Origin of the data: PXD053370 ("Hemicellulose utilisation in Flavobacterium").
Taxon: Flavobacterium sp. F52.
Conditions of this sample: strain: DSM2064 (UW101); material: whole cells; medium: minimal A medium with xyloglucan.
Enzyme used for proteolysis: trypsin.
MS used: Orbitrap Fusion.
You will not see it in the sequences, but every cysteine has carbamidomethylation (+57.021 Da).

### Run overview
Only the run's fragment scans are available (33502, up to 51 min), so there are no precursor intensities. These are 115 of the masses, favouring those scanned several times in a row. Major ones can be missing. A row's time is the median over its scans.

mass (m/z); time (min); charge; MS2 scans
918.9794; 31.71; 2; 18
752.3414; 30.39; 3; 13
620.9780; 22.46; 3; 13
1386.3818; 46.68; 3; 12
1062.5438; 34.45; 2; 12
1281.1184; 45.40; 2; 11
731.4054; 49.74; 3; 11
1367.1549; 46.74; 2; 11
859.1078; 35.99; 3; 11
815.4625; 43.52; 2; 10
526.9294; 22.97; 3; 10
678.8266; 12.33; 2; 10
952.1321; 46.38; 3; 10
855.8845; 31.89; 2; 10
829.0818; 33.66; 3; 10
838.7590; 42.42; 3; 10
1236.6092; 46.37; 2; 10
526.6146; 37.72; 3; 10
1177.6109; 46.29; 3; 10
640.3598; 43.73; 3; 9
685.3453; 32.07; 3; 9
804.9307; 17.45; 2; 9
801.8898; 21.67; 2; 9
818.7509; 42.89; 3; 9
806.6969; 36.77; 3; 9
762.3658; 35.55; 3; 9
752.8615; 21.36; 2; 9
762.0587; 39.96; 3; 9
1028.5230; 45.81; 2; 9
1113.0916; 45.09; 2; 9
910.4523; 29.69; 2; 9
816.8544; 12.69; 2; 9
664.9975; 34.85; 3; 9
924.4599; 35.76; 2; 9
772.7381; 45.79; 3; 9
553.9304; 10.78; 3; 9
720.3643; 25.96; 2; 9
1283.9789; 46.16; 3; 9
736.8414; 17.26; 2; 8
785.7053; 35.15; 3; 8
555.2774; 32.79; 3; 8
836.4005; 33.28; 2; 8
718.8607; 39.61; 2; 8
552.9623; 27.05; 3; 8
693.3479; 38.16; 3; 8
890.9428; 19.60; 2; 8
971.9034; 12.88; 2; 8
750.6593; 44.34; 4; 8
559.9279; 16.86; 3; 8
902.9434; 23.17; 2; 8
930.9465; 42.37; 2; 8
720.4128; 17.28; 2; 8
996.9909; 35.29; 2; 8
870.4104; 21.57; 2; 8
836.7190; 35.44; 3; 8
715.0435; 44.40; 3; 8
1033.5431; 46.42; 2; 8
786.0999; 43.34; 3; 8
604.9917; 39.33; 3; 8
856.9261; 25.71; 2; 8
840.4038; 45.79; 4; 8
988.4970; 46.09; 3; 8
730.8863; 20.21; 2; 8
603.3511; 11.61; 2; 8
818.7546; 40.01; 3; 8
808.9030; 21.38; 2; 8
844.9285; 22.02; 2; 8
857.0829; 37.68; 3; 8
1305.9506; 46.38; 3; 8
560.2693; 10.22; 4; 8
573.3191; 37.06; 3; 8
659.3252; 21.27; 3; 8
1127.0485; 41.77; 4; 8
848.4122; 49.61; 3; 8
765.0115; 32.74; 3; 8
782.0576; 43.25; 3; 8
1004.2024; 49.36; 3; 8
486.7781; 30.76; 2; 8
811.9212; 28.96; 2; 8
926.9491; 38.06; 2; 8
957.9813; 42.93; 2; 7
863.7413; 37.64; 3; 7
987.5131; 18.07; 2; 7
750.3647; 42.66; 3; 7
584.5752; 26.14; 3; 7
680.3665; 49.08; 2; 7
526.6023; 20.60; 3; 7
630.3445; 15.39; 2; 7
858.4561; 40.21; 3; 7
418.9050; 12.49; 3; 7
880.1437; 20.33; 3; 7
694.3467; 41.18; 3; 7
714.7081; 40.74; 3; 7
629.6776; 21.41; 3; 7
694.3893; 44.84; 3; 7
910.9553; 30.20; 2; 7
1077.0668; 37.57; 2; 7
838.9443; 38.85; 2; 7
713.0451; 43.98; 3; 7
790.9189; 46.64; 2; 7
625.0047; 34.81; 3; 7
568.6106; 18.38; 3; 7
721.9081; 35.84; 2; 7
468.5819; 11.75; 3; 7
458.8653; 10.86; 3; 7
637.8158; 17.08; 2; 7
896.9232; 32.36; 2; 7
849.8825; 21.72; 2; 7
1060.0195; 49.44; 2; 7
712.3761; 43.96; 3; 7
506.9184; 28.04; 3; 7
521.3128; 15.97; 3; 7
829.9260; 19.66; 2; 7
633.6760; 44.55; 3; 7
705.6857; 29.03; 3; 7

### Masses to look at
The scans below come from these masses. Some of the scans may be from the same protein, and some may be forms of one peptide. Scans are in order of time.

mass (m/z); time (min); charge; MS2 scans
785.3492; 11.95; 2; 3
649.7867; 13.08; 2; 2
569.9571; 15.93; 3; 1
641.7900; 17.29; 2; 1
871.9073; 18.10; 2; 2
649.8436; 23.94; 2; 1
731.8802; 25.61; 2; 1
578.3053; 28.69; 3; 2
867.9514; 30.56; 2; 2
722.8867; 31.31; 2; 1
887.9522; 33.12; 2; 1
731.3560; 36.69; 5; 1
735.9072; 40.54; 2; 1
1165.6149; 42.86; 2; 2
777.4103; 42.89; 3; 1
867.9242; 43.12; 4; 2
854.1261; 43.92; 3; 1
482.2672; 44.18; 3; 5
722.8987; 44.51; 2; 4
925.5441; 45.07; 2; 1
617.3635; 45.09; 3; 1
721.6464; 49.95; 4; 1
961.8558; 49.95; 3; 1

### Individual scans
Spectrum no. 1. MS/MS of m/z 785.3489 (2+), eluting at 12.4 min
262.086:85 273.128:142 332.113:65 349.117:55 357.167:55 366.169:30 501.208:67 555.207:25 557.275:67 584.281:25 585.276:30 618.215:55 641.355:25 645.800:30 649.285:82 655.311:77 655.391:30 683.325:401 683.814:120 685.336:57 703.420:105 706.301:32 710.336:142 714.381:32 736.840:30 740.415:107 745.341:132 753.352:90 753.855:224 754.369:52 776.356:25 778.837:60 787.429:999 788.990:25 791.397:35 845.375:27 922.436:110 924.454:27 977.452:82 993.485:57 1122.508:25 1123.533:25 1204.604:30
Assigned peaks: y13^2+ at 683.33, y8 at 922.44, p-CH4SO^2+ at 753.35, b3 at 262.09, y9 at 993.49, b4 at 349.12, y7 at 791.40, y12-H2O^2+ at 645.80, p-H2O^2+ at 776.36, y10 at 1122.51
Ranked matches: {"GM[+15.9949]GSVEAMQTGSKDR": "99%"}
Source protein: Inosine-5'-monophosphate dehydrogenase (guaB, A0A444VY22, Flavobacterium anhuiense)

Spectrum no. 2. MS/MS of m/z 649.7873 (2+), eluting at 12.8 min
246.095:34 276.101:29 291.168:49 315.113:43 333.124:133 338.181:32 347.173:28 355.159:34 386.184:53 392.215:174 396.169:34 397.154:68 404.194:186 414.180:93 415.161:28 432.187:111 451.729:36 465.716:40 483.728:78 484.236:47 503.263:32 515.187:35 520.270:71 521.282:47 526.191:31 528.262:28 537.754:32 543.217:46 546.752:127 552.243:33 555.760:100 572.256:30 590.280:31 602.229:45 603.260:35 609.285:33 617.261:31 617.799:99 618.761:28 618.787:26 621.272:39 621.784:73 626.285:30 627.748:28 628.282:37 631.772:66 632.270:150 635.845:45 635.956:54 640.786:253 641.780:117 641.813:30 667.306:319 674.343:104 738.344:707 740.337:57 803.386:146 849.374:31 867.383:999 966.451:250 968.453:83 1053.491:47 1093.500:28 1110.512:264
Assigned peaks: y8 at 867.38, y7 at 738.34, y6 at 667.31, y11 at 1110.51, p-H2O^2+ at 640.79, y9 at 966.45, a5 at 404.19, y4 at 392.22, b7 at 632.27, y8-CH4SO at 803.39, b4 at 333.12, y11-H2O^2+ at 546.75, b5 at 432.19, y7-CH4SO at 674.34, y11^2+ at 555.76, b5-H2O at 414.18, y9^2+ at 483.73, y5 at 520.27, y3 at 291.17, y10 at 1053.49, b6-H2O at 543.22, b4-H2O at 315.11, y12^2+ at 621.27, y9-CH4SO^2+ at 451.73, b3 at 246.10, y8-H2O at 849.37, internal M[+15.9949]Q at 276.10, y11-NH3 at 1093.50
Ranked matches: {"GMGSVEAM[+15.9949]QTGSK": "99%"}
Source protein: Inosine-5'-monophosphate dehydrogenase (guaB, A0A444VY22, Flavobacterium anhuiense)

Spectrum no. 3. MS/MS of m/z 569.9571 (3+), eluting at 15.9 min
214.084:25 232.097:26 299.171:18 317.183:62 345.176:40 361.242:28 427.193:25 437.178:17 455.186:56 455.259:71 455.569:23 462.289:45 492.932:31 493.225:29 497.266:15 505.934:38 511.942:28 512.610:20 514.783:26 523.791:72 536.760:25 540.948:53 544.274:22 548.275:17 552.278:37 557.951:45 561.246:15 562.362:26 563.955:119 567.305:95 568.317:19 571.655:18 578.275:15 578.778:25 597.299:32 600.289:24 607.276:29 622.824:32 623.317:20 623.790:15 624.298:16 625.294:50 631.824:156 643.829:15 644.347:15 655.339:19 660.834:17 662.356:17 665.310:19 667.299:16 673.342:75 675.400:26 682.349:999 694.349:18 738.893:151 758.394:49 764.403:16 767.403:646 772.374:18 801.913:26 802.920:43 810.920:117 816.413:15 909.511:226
Assigned peaks: y12^2+ at 682.35, y14^2+ at 767.40, y8 at 909.51, y11^2+ at 631.82, y13^2+ at 738.89, p-H2O^3+ at 563.96, y15^2+ at 810.92, y10^2+ at 567.31, y12-H2O^2+ at 673.34, y9^2+ at 523.79, y8^2+ at 455.26, a4 at 317.18, internal TESH at 455.19, y15^3+ at 540.95, y14-H2O^2+ at 758.39, y4 at 462.29, b4 at 345.18, y11-H2O^2+ at 622.82, y13^3+ at 492.93, y3 at 361.24, y15-H2O^2+ at 801.91, y9-H2O^2+ at 514.78, y6 at 675.40, b3-H2O at 214.08, y11-NH3^2+ at 623.32, b13-H2O^2+ at 665.31, b15-H2O^2+ at 772.37, internal PHNVTI at 662.36, b12^2+ M+1 at 624.30, b12^2+ at 623.79
Ranked matches: {"SSGITESHPHNVTITK": "99%"}
Source protein: Inosine-5'-monophosphate dehydrogenase (guaB, A0A444VY22, Flavobacterium anhuiense)

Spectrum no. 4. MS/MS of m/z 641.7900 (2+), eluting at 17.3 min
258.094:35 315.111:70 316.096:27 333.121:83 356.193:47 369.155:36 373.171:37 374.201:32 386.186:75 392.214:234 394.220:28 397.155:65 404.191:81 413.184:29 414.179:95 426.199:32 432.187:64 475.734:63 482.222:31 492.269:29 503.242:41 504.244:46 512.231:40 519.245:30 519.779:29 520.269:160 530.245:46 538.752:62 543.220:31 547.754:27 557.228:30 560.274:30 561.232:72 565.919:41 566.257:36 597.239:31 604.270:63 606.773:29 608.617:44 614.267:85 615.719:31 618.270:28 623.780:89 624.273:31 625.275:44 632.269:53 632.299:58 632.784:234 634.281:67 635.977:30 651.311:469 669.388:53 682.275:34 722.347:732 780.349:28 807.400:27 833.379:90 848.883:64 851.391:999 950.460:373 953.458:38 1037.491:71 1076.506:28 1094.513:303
Relative to scan 2, the neutral mass is about 15.99 Da lighter. Recurring here: that scan's b4, b5, b7, y4 and y5. Moved by the same mass, divided by the ion's charge: scan 2's y6 to 651.31, y7 to 722.35, y8 to 851.39, y9 to 950.46, y9^2+ to 475.73.
Assigned peaks: y8 at 851.39, y7 at 722.35, y6 at 651.31, y9 at 950.46, y11 at 1094.51, p-H2O^2+ at 632.78, y4 at 392.21, y5 at 520.27, b5-H2O at 414.18, y8-H2O at 833.38, b4 at 333.12, b6 at 561.23, y10 at 1037.49, b4-H2O at 315.11, y6-NH3 at 634.28, b5 at 432.19, y9^2+ at 475.73, y12-H2O^2+ at 604.27, y11-H2O^2+ at 538.75, b7 at 632.27, y5-NH3 at 503.24, internal GSVE at 373.17, y8^2+ at 426.20, y4-H2O at 374.20, b6-H2O at 543.22, y10^2+ at 519.25, y11-H2O at 1076.51, y11^2+ at 547.75
Ranked matches: {"GMGSVEAMQTGSK": "99%"}
Source protein: Inosine-5'-monophosphate dehydrogenase (guaB, A0A444VY22, Flavobacterium anhuiense)

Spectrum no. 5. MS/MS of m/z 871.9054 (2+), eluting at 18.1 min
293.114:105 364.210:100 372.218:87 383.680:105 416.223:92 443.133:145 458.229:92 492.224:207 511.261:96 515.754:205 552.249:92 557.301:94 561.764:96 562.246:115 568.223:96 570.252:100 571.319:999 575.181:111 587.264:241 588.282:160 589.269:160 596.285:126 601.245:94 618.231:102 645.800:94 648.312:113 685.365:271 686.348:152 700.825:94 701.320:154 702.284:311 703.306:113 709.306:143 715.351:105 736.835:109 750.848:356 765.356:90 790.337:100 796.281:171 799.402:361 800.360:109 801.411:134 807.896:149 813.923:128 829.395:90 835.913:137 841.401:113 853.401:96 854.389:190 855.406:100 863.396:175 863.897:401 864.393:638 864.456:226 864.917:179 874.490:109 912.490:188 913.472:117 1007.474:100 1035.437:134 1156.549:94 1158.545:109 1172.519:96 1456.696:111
Assigned peaks: y5 at 571.32, y7 at 799.40, y13^2+ at 750.85, b6 at 702.28, y6 at 685.37, b5 at 587.26, y8 at 912.49, p-NH3^2+ at 863.40, b5-NH3 at 570.25, b10 at 1172.52, y10 at 1156.55, b4 at 458.23
Ranked matches: {"EITNEDEINNPNNVK": "90%"}
Source protein: a variant or close relative of 3-deoxy-manno-octulosonate cytidylyltransferase (kdsB, A0A444VX26, Flavobacterium anhuiense)

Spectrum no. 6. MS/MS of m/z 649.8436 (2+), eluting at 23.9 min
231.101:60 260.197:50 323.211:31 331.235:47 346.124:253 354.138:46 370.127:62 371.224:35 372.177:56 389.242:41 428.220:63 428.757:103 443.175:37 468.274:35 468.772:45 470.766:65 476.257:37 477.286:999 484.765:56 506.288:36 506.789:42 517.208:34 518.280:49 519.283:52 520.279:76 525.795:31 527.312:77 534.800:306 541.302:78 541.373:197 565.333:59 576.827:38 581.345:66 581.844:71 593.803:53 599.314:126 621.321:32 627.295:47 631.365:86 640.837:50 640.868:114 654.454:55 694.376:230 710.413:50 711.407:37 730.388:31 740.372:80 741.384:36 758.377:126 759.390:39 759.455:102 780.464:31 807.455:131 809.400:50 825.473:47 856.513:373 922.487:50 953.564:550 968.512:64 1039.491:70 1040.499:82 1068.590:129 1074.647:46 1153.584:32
Assigned peaks: y8^2+ at 477.29, y8 at 953.56, y7 at 856.51, y9^2+ at 534.80, b3 at 346.12, internal PPKIEE at 694.38, y9 at 1068.59, y10^2+ at 599.31, y7^2+ at 428.76, y6 at 759.46, y5 at 631.37, b9 M+1 at 1040.50, b9 at 1039.49, internal PPKIE at 565.33, internal IEE at 372.18, p-H2O^2+ at 640.84, y2 at 260.20, y4 at 518.28, y8-NH3^2+ at 468.77, y3 at 389.24, b4 at 443.18, y3-H2O at 371.22, y9-H2O^2+ at 525.80
Ranked matches: {"TEDPPKIEELK": "99%"}

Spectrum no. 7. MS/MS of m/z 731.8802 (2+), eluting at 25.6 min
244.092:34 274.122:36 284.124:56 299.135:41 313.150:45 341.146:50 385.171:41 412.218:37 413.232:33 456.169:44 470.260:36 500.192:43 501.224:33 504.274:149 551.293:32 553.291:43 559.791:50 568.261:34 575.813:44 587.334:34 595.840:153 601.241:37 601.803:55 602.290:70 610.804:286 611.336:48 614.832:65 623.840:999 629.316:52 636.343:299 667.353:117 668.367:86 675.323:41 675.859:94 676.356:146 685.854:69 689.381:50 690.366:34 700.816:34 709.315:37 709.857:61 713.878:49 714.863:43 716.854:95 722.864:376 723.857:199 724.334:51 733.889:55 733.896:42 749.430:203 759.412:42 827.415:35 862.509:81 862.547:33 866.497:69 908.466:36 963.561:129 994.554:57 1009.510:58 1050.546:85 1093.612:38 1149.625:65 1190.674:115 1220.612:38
Assigned peaks: y11^2+ at 623.84, p-H2O^2+ at 722.86, y5 at 636.34, y6 at 749.43, y8 at 963.56, y12^2+ at 667.35, y7 at 862.51, y11-H2O^2+ at 614.83, y10 at 1149.63, internal PGE at 284.12, internal PGETII at 611.34, b5 at 500.19, internal PGET at 385.17, b6 at 601.24, b8 at 827.42
Ranked matches: {"ESPGETIIFEGRK": "99%"}
Source protein: Inosine-5'-monophosphate dehydrogenase (guaB, A0A444VY22, Flavobacterium anhuiense)

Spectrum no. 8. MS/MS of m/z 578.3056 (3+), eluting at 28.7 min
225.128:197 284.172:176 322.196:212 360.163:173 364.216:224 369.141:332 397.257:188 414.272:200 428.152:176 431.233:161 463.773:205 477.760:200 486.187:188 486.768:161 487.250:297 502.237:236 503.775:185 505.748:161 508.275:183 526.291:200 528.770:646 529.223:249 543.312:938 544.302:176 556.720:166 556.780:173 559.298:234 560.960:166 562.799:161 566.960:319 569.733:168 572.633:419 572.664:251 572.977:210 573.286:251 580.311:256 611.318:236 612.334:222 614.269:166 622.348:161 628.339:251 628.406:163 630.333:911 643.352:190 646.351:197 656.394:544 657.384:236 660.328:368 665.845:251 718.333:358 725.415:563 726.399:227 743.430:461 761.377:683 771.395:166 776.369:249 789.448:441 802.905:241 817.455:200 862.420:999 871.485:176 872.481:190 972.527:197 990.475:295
Assigned peaks: y7 at 862.42, b5 at 543.31, y5 at 630.33, y6 at 761.38, b7-H2O at 725.42, b6 at 656.39, b7 at 743.43, p-NH3^3+ at 572.63, y11^2+ at 660.33, y8 at 990.48, y14^2+ at 802.91, y4 at 559.30, b7-NH3 at 726.40, b4 at 414.27, b9-H2O^2+ at 477.76, b5-NH3 at 526.29, b9 at 972.53, b8 M+1 at 872.48, y2 at 284.17, b8 at 871.49, y3 at 431.23, b9^2+ at 486.77
Ranked matches: {"KTIAELSQTMAQFHK": "99%"}

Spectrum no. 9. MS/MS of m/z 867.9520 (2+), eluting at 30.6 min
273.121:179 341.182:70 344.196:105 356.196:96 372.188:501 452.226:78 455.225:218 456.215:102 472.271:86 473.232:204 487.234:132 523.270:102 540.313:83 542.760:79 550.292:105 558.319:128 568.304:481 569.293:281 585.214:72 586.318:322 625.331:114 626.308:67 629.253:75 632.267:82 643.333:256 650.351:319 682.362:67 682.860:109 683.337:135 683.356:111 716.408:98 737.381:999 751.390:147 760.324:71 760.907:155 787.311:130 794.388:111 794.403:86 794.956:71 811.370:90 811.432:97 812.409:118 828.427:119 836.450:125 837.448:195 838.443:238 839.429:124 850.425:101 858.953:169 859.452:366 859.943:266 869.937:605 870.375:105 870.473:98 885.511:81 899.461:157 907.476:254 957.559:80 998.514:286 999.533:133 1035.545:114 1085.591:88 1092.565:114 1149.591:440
Assigned peaks: y7 at 737.38, b4 at 372.19, b6-H2O at 568.30, y12 at 1149.59, p-NH3^2+ at 859.45, b6 at 586.32, y6 at 650.35, b11 at 998.51, b6-NH3 at 569.29, b7 at 643.33, y9 at 907.48, b5-H2O at 455.23, b5 at 473.23, b3 at 273.12, p-H2O^2+ at 858.95, b10 at 899.46, y16-H2O^2+ at 751.39, b8-NH3 at 683.34, y8 at 836.45, b9 at 828.43, b7-H2O at 625.33, y10 at 1035.55, y11 at 1092.57, y14^2+ M+2 at 683.36, y14^2+ M+1 at 682.86, b5-NH3 at 456.22, b7-NH3 at 626.31, y14^2+ at 682.36
Ranked matches: {"NTGVTLGGQAVSPTSFAK": "99%"}
Source protein: Anti-sigma-K factor RskA (NU08_2320, A0A444VYW7, Flavobacterium anhuiense)

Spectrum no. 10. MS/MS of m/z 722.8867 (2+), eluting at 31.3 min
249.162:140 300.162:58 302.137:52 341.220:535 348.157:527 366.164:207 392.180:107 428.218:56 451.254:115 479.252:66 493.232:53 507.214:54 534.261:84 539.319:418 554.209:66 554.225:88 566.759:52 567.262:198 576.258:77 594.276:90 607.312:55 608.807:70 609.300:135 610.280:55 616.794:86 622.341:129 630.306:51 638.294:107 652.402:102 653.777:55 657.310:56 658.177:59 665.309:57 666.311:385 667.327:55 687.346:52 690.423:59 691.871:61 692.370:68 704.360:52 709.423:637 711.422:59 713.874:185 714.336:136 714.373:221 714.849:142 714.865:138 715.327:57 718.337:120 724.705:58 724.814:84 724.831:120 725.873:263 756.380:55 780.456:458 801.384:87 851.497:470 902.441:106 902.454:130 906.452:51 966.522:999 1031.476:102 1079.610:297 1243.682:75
Assigned peaks: y10 at 966.52, y7 at 709.42, y3 at 341.22, b3-H2O at 348.16, y9 at 851.50, y8 at 780.46, y5 at 539.32, y11 at 1079.61, p-NH3^2+ at 714.37, b3 at 366.16, p-H2O^2+ at 713.87, b7-H2O at 718.34, a4 at 451.25, internal YID at 392.18, y6 at 652.40, b5 at 594.28, b5-H2O at 576.26, b4 at 479.25, b6 at 665.31, internal TYID at 493.23, b9 at 906.45
Ranked matches: {"TTYIDAAGLPTPPK": "99%"}
Source protein: Anti-sigma-K factor RskA (NU08_2320, A0A444VYW7, Flavobacterium anhuiense)

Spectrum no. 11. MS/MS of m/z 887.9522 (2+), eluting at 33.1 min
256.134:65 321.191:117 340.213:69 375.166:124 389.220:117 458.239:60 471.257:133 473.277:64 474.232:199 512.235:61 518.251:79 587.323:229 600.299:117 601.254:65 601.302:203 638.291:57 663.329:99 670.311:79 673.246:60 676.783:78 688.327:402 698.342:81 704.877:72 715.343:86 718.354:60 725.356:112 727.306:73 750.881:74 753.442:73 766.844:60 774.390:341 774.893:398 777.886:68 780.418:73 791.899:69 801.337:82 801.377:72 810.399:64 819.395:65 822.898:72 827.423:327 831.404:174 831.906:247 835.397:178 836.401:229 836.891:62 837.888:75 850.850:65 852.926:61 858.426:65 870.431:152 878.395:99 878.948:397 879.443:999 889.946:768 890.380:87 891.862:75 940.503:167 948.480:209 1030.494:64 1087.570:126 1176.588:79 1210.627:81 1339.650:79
Assigned peaks: p-NH3^2+ at 879.44, y5 at 688.33, y12^2+ M+1 at 774.89, p-H2O^2+ at 878.95, y12^2+ at 774.39, b7 at 827.42, y13^2+ M+1 at 831.91, y7 at 948.48, y4 at 601.30, y6 at 835.40, y13^2+ at 831.40, b8 at 940.50, b4 at 471.26, b9 at 1087.57, b5 at 600.30, y5-H2O at 670.31, y13-NH3^2+ at 822.90, b7-NH3 at 810.40
Ranked matches: {"LNKDENLLFSQYYK": "99%"}

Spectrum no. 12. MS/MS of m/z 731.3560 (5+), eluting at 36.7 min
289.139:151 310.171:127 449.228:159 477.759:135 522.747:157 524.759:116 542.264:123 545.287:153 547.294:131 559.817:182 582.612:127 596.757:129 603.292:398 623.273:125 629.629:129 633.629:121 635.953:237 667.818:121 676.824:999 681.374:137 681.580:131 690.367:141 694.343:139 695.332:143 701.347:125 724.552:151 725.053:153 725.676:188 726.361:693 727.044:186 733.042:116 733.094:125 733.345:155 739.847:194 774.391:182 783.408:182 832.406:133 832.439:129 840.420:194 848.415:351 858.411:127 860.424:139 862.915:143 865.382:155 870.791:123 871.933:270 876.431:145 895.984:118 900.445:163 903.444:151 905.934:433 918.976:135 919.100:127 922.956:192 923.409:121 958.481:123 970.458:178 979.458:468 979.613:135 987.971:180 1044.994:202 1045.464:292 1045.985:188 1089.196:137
Assigned peaks: y11^2+ at 676.82, y12^2+ at 726.36, b18^2+ at 979.46, y15^2+ at 905.93, y10^2+ at 603.29, y14^2+ at 848.42, b19^2+ at 1044.99, b16^2+ at 840.42, y18^3+ at 725.68, b15-H2O^2+ at 774.39, b15^2+ at 783.41, b18-H2O^2+ at 970.46, y23^3+ at 900.45, y2 at 310.17, y11-H2O^2+ at 667.82
Ranked matches: {"DTTAAEDIHKPVISSNYDMLVFGTEHDKLDYK": "90%"}

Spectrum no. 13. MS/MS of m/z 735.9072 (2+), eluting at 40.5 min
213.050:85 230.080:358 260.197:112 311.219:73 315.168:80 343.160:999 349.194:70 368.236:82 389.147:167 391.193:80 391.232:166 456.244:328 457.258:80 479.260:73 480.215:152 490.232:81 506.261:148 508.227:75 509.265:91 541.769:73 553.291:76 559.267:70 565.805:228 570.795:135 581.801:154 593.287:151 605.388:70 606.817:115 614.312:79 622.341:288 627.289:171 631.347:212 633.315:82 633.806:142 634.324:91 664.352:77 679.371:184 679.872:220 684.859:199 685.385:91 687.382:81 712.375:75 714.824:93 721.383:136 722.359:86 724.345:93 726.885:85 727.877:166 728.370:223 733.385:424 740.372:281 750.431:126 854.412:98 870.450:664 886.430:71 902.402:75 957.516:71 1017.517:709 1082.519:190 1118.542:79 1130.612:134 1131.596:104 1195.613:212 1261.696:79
Assigned peaks: y7 at 721.38, b7 at 750.43, y2 at 260.20, y13^2+ at 687.38, y9^2+ at 479.26, y9 at 957.52
Ranked matches: {"[+26.0157]-ALVGFHVGGFAEIK": "30%", "none of these": "70%"}

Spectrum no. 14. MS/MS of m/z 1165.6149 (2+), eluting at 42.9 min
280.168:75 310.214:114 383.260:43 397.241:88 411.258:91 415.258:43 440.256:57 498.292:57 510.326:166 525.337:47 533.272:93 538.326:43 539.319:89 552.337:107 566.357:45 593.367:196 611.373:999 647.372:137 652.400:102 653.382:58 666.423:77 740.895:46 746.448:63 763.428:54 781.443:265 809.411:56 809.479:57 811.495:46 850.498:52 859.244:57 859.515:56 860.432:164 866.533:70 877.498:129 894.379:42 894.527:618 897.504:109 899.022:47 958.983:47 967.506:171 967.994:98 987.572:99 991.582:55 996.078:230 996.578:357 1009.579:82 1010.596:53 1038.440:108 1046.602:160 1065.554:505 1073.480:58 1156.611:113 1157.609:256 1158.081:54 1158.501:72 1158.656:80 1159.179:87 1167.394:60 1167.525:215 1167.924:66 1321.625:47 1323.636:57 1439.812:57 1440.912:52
Assigned peaks: b6 at 611.37, y20^2+ at 1065.55, b6-H2O at 593.37, y18^2+ at 967.51, b5 at 510.33, y16^2+ at 860.43, p-H2O^2+ at 1156.61, y9 at 1038.44, y5 at 533.27, internal PVLT at 411.26, b4 at 397.24, b10 at 1009.58, b3-H2O at 280.17, b8 at 809.48, b10-H2O at 991.58, y12 at 1321.63, y18-NH3^2+ at 958.98
Ranked matches: {"LSPVLTPTSIGLLDNFEGNSQK": "90%"}
Source protein: a variant or close relative of Anti-sigma-K factor RskA (NU08_2320, A0A444VYW7, Flavobacterium anhuiense)

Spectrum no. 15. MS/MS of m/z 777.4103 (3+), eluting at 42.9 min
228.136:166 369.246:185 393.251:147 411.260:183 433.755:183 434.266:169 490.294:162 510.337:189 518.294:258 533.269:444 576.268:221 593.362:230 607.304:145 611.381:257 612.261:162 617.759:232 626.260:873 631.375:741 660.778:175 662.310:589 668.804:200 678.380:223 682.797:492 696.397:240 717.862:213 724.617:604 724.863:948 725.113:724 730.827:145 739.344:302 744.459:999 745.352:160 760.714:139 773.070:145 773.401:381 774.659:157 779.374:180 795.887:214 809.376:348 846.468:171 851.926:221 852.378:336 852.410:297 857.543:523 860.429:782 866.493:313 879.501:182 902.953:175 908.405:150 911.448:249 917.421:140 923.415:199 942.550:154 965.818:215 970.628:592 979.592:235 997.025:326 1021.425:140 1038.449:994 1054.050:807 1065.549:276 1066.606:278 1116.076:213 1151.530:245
The same neutral mass as scan 14, at another charge and at about the same time. The peaks in common include scan 14's b5, b6, y5, y9, y16^2+ and y20^2+.
Assigned peaks: y9 at 1038.45, y16^2+ at 860.43, y6 at 662.31, y5 at 533.27, y7 at 809.38, b11 at 1066.61, y20^2+ at 1065.55, b6 at 611.38, y10 at 1151.53, b6-H2O at 593.36, y10^2+ at 576.27, y16-NH3^2+ at 851.93, y13^2+ at 717.86, y8 at 923.42, b5 at 510.34, internal PVLT at 411.26, y9-NH3 at 1021.43
Ranked matches: {"LSPVLTPTSIGLLDNFEGNSQK": "98%"}
Source protein: a variant or close relative of Anti-sigma-K factor RskA (NU08_2320, A0A444VYW7, Flavobacterium anhuiense)

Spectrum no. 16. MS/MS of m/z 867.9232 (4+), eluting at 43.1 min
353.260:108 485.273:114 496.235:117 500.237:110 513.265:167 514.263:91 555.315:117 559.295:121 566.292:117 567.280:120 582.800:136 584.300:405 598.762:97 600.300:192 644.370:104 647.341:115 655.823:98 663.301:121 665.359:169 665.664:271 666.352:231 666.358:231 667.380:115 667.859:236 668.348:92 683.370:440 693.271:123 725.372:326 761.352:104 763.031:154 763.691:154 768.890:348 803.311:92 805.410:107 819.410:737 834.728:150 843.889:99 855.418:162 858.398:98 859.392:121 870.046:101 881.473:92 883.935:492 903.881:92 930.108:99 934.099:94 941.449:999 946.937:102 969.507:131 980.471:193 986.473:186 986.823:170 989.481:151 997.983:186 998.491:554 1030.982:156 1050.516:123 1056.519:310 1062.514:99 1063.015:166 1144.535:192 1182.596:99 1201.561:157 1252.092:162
Assigned peaks: y17^2+ at 941.45, y15^2+ at 819.41, y16^2+ at 883.94, b7 at 683.37, b6 at 584.30, y14^2+ at 768.89, y13^2+ at 725.37, y18^3+ at 665.66, y12^2+ at 667.86, y18^2+ at 997.98, b7-H2O at 665.36, b5 at 513.27, y19^2+ M+1 at 1063.02, b9 at 855.42, y21^2+ at 1201.56, y20^3+ at 763.03, y18-NH3^2+ at 989.48, b6-NH3 at 567.28, b5-NH3 at 496.24, b6-H2O at 566.29, a5 at 485.27, y19^2+ at 1062.51, b12 at 1182.60
Ranked matches: {"STNPIAVGDIVDYELDETSDAVTGTIHTIHER": "90%"}

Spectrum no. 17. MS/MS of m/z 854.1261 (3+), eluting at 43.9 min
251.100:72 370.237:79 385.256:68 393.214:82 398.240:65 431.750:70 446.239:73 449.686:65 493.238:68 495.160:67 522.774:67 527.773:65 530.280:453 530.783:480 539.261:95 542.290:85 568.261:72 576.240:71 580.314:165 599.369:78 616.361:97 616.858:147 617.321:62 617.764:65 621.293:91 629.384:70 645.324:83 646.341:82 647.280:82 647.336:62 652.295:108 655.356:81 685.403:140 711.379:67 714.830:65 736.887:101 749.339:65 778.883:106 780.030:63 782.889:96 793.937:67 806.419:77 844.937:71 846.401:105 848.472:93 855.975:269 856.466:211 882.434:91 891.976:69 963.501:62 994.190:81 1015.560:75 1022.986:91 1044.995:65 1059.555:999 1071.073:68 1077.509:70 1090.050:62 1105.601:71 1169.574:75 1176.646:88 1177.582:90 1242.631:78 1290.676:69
Assigned peaks: y9 at 1059.56, y9^2+ M+1 at 530.78, y9^2+ at 530.28, y6 at 685.40, y7 at 848.47, internal PNYSN at 576.24, b10 at 1077.51, y3 at 385.26
Ranked matches: {"IIGEGLTYDDVLLVPNYSNVLPR": "60%", "none of these": "40%"}
Source protein: Inosine-5'-monophosphate dehydrogenase (guaB, A0A444VY22, Flavobacterium anhuiense), if the peptide is right

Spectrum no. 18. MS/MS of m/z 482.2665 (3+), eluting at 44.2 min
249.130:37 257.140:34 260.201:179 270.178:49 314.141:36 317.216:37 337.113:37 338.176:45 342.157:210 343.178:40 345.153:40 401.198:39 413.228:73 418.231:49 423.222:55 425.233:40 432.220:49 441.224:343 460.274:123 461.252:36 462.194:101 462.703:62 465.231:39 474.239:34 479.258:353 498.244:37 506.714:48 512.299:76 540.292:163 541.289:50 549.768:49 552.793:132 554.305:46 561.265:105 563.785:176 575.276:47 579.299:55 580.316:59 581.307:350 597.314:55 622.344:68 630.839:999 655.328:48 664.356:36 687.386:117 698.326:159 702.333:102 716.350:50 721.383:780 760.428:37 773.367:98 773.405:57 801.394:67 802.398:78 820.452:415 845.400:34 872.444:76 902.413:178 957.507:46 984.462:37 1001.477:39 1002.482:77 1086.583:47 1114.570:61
Assigned peaks: y12^2+ at 630.84, y7 at 721.38, y8 at 820.45, y9^2+ at 479.26, y11^2+ at 581.31, internal VGFH at 441.22, internal GFH at 342.16, y10^2+ at 552.79, y4 at 460.27, y13^2+ at 687.39, internal LVG at 270.18, y9 at 957.51, y6 at 664.36
Ranked matches: {"ALVGFHVGGFAEIK": "99%"}

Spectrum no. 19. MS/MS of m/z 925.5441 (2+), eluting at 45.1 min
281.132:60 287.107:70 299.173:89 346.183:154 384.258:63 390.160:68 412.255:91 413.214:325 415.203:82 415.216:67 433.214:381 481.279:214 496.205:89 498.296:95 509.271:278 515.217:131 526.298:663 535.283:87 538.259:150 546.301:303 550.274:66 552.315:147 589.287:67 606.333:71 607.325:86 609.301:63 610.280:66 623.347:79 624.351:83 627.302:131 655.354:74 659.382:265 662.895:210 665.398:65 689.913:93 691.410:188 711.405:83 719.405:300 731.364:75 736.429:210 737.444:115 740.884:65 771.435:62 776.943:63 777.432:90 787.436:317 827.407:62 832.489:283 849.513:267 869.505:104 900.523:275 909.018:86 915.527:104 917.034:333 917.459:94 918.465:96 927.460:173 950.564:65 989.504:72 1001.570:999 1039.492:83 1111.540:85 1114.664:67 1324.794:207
Assigned peaks: y9 at 1001.57, b5 at 526.30, y4 at 433.21, p-NH3^2+ at 917.03, internal AINN at 413.21, y7 at 787.44, y5 at 546.30, b7-NH3 at 719.41, b8-NH3 at 832.49, b5-NH3 at 509.27, y8 at 900.52, b8 at 849.51, y6 at 659.38, y12^2+ at 662.90, b7 at 736.43, y12 at 1324.79, y3 at 346.18, b4 at 412.26, y13-NH3^2+ at 711.41, y4-H2O at 415.20, b6 at 623.35, b6-NH3 at 606.33, y10 at 1114.66, b9 at 950.56, a4 at 384.26, y14^2+ at 776.94
Ranked matches: {"IAINNPLITLQLLSGNR": "99%"}
Source protein: Gliding motility-associated C-terminal domain-containing protein (SAMN02927916_2528, A0ABY0LRL8, Flavobacterium anhuiense)

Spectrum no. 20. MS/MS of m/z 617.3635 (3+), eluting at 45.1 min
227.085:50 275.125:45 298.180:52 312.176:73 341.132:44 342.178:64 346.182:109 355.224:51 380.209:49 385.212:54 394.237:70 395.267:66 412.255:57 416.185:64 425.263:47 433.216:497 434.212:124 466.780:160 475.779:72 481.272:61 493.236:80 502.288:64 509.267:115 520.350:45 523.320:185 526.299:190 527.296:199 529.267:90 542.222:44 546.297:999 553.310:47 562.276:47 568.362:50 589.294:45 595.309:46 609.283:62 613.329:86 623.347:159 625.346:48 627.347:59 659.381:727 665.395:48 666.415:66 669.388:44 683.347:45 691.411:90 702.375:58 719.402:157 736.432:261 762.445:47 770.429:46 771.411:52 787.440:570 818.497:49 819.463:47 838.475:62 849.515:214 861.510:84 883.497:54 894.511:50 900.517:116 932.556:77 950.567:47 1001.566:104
The same neutral mass as scan 19, at another charge and at about the same time. The peaks in common include scan 19's b9, y3, y4, y5, y6, y7, y8 and y9.
Assigned peaks: y5 at 546.30, y6 at 659.38, y7 at 787.44, y4 at 433.22, b7 at 736.43, b8 at 849.52, b5 at 526.30, b6 at 623.35, b7-NH3 at 719.40, y8 at 900.52, b5-NH3 at 509.27, y3 at 346.18, y9 at 1001.57, y5-NH3 at 529.27, b9-H2O at 932.56, b4-H2O at 394.24, internal PLITLQ at 666.42, internal INN at 342.18, y4-NH3 at 416.19, b4 at 412.26, y7-H2O^2+ at 385.21, y8-NH3 at 883.50, b9 at 950.57
Ranked matches: {"IAINNPLITLQLLSGNR": "99%"}
Source protein: Gliding motility-associated C-terminal domain-containing protein (SAMN02927916_2528, A0ABY0LRL8, Flavobacterium anhuiense)

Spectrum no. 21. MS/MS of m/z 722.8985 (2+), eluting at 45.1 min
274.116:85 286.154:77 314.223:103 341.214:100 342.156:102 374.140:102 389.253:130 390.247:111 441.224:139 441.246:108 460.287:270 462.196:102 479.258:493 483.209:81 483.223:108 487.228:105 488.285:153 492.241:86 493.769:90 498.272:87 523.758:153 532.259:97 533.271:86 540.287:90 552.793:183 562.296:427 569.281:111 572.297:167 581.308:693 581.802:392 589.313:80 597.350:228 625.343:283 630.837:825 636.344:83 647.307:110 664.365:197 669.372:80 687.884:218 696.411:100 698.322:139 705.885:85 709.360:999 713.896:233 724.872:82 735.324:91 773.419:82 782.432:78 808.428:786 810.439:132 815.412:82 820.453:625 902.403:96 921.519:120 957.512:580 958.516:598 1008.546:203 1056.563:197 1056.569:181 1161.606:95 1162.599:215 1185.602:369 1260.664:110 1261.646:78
The same neutral mass as scan 18, in a different charge state. The peaks in common include scan 18's y6, y8, y9, y9^2+, y10^2+, y11^2+ and y12^2+.
Assigned peaks: y12^2+ at 630.84, y11^2+ at 581.31, y8 at 820.45, y9 M+1 at 958.52, y9 at 957.51, y9^2+ at 479.26, b12 at 1185.60, b6 at 625.34, a5 at 460.29, p-H2O^2+ at 713.90, a6 at 597.35, y6 at 664.37, b11 at 1056.56, y10^2+ at 552.79, y11-H2O^2+ at 572.30, b5 at 488.29, internal VGFH at 441.22, y12 at 1260.66, internal GFH at 342.16, b4 at 341.21, y11 at 1161.61
Ranked matches: {"ALVGFHVGGFAEIK": "99%"}

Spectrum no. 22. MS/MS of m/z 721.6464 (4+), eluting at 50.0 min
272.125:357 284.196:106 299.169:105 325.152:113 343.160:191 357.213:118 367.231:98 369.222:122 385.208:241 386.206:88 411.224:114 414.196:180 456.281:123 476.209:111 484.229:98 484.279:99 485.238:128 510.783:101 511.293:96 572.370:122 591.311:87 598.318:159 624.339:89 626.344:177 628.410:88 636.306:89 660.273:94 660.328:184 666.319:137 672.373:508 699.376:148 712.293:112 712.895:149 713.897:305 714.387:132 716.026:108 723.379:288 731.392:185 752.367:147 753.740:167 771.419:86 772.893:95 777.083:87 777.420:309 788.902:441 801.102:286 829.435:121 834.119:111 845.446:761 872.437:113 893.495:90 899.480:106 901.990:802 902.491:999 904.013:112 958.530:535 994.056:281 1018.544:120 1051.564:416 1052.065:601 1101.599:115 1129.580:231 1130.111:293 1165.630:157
Assigned peaks: y17^2+ M+1 at 902.49, y17^2+ at 901.99, y16^2+ at 845.45, y20^2+ M+1 at 1052.07, y18^2+ at 958.53, y15^2+ at 788.90, y20^2+ at 1051.56, b3 at 272.13, y19^2+ at 994.06, b4 at 385.21, internal AGVD at 343.16, y14^2+ at 731.39, b7 at 626.34, y4-NH3 at 456.28, y5 at 572.37, a4 at 357.21, internal ALV at 284.20, internal VAAG at 299.17, b5 at 484.28, y17-NH3^2+ at 893.50, y23^3+ at 777.08
Ranked matches: {"AEALVAAGVDAIIIDTAHGHTEGVVNVLK": "90%"}
Source protein: Inosine-5'-monophosphate dehydrogenase (guaB, A0A444VY22, Flavobacterium anhuiense)

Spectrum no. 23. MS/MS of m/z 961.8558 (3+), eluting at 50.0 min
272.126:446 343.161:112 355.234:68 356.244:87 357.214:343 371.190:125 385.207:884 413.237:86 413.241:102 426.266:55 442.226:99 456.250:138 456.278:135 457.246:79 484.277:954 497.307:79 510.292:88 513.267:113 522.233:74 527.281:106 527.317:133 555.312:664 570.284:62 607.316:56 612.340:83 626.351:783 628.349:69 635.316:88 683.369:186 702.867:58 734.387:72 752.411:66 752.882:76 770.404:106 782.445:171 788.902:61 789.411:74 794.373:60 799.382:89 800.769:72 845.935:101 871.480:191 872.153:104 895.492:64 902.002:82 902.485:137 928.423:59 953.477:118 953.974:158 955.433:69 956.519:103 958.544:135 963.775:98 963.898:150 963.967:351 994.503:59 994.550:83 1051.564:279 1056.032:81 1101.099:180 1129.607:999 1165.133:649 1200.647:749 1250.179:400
The same neutral mass as scan 22, at another charge and at about the same time. Shared peaks include that scan's b3, b4, b5, b7, y15^2+, y17^2+ and y20^2+.
Assigned peaks: y22^2+ at 1129.61, b5 at 484.28, b4 at 385.21, b7 at 626.35, y24^2+ at 1200.65, b6 at 555.31, y23^2+ at 1165.13, b3 at 272.13, y25^2+ at 1250.18, a4 at 357.21, y20^2+ at 1051.56, y26^3+ at 871.48, b8 at 683.37, y21^2+ at 1101.10, b9 at 782.45, y4-NH3 at 456.28, y9 at 958.54, a6 at 527.32, internal AGVD at 343.16, internal EALV at 413.24, y17^2+ at 902.00, y15^2+ M+1 at 789.41, internal ALVA at 355.23, y15^2+ at 788.90
Ranked matches: {"AEALVAAGVDAIIIDTAHGHTEGVVNVLK": "90%"}
Source protein: Inosine-5'-monophosphate dehydrogenase (guaB, A0A444VY22, Flavobacterium anhuiense)

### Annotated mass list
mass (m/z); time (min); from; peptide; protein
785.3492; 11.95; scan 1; GM[+15.9949]GSVEAMQTGSKDR; guaB
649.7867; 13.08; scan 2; GMGSVEAM[+15.9949]QTGSK; guaB
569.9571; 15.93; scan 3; SSGITESHPHNVTITK; guaB
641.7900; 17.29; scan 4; GMGSVEAMQTGSK; guaB
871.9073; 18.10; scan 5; EITNEDEINNPNNVK; a variant or close relative of kdsB
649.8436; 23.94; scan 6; TEDPPKIEELK; -
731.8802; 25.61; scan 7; ESPGETIIFEGRK; guaB
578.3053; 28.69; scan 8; KTIAELSQTMAQFHK; -
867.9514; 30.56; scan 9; NTGVTLGGQAVSPTSFAK; Anti-sigma-K factor RskA (A0A444VYW7)
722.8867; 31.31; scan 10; TTYIDAAGLPTPPK; Anti-sigma-K factor RskA (A0A444VYW7)
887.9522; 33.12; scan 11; LNKDENLLFSQYYK; -
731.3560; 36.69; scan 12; DTTAAEDIHKPVISSNYDMLVFGTEHDKLDYK; -
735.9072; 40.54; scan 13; [+26.0157]-ALVGFHVGGFAEIK (only a guess); -
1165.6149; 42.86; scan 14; LSPVLTPTSIGLLDNFEGNSQK; a variant or close relative of Anti-sigma-K factor RskA (A0A444VYW7)
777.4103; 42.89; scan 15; LSPVLTPTSIGLLDNFEGNSQK; a variant or close relative of Anti-sigma-K factor RskA (A0A444VYW7)
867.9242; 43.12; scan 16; STNPIAVGDIVDYELDETSDAVTGTIHTIHER; -
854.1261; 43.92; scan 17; IIGEGLTYDDVLLVPNYSNVLPR (uncertain); guaB, if the peptide is right
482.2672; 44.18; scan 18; ALVGFHVGGFAEIK; -
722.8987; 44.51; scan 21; ALVGFHVGGFAEIK; -
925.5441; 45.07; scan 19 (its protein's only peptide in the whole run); IAINNPLITLQLLSGNR; Gliding motility-associated C-terminal domain-containing protein (A0ABY0LRL8) (rests on one peptide)
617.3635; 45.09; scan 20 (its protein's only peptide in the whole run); IAINNPLITLQLLSGNR; Gliding motility-associated C-terminal domain-containing protein (A0ABY0LRL8) (rests on one peptide)
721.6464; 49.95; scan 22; AEALVAAGVDAIIIDTAHGHTEGVVNVLK; guaB
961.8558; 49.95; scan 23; AEALVAAGVDAIIIDTAHGHTEGVVNVLK; guaB

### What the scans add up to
- Scans 1, 2, 3, 4, 7, 22 and 23: 5 peptides of Inosine-5'-monophosphate dehydrogenase (guaB, A0A444VY22, Flavobacterium anhuiense). These scans cover residues 237-265, 372-384, 390-404 and 468-483 of its 490 residues. Scan 17 may belong here too.
- Scans 9, 10, 14 and 15: 3 peptides of Anti-sigma-K factor RskA (NU08_2320, A0A444VYW7, Flavobacterium anhuiense) or of its close relatives.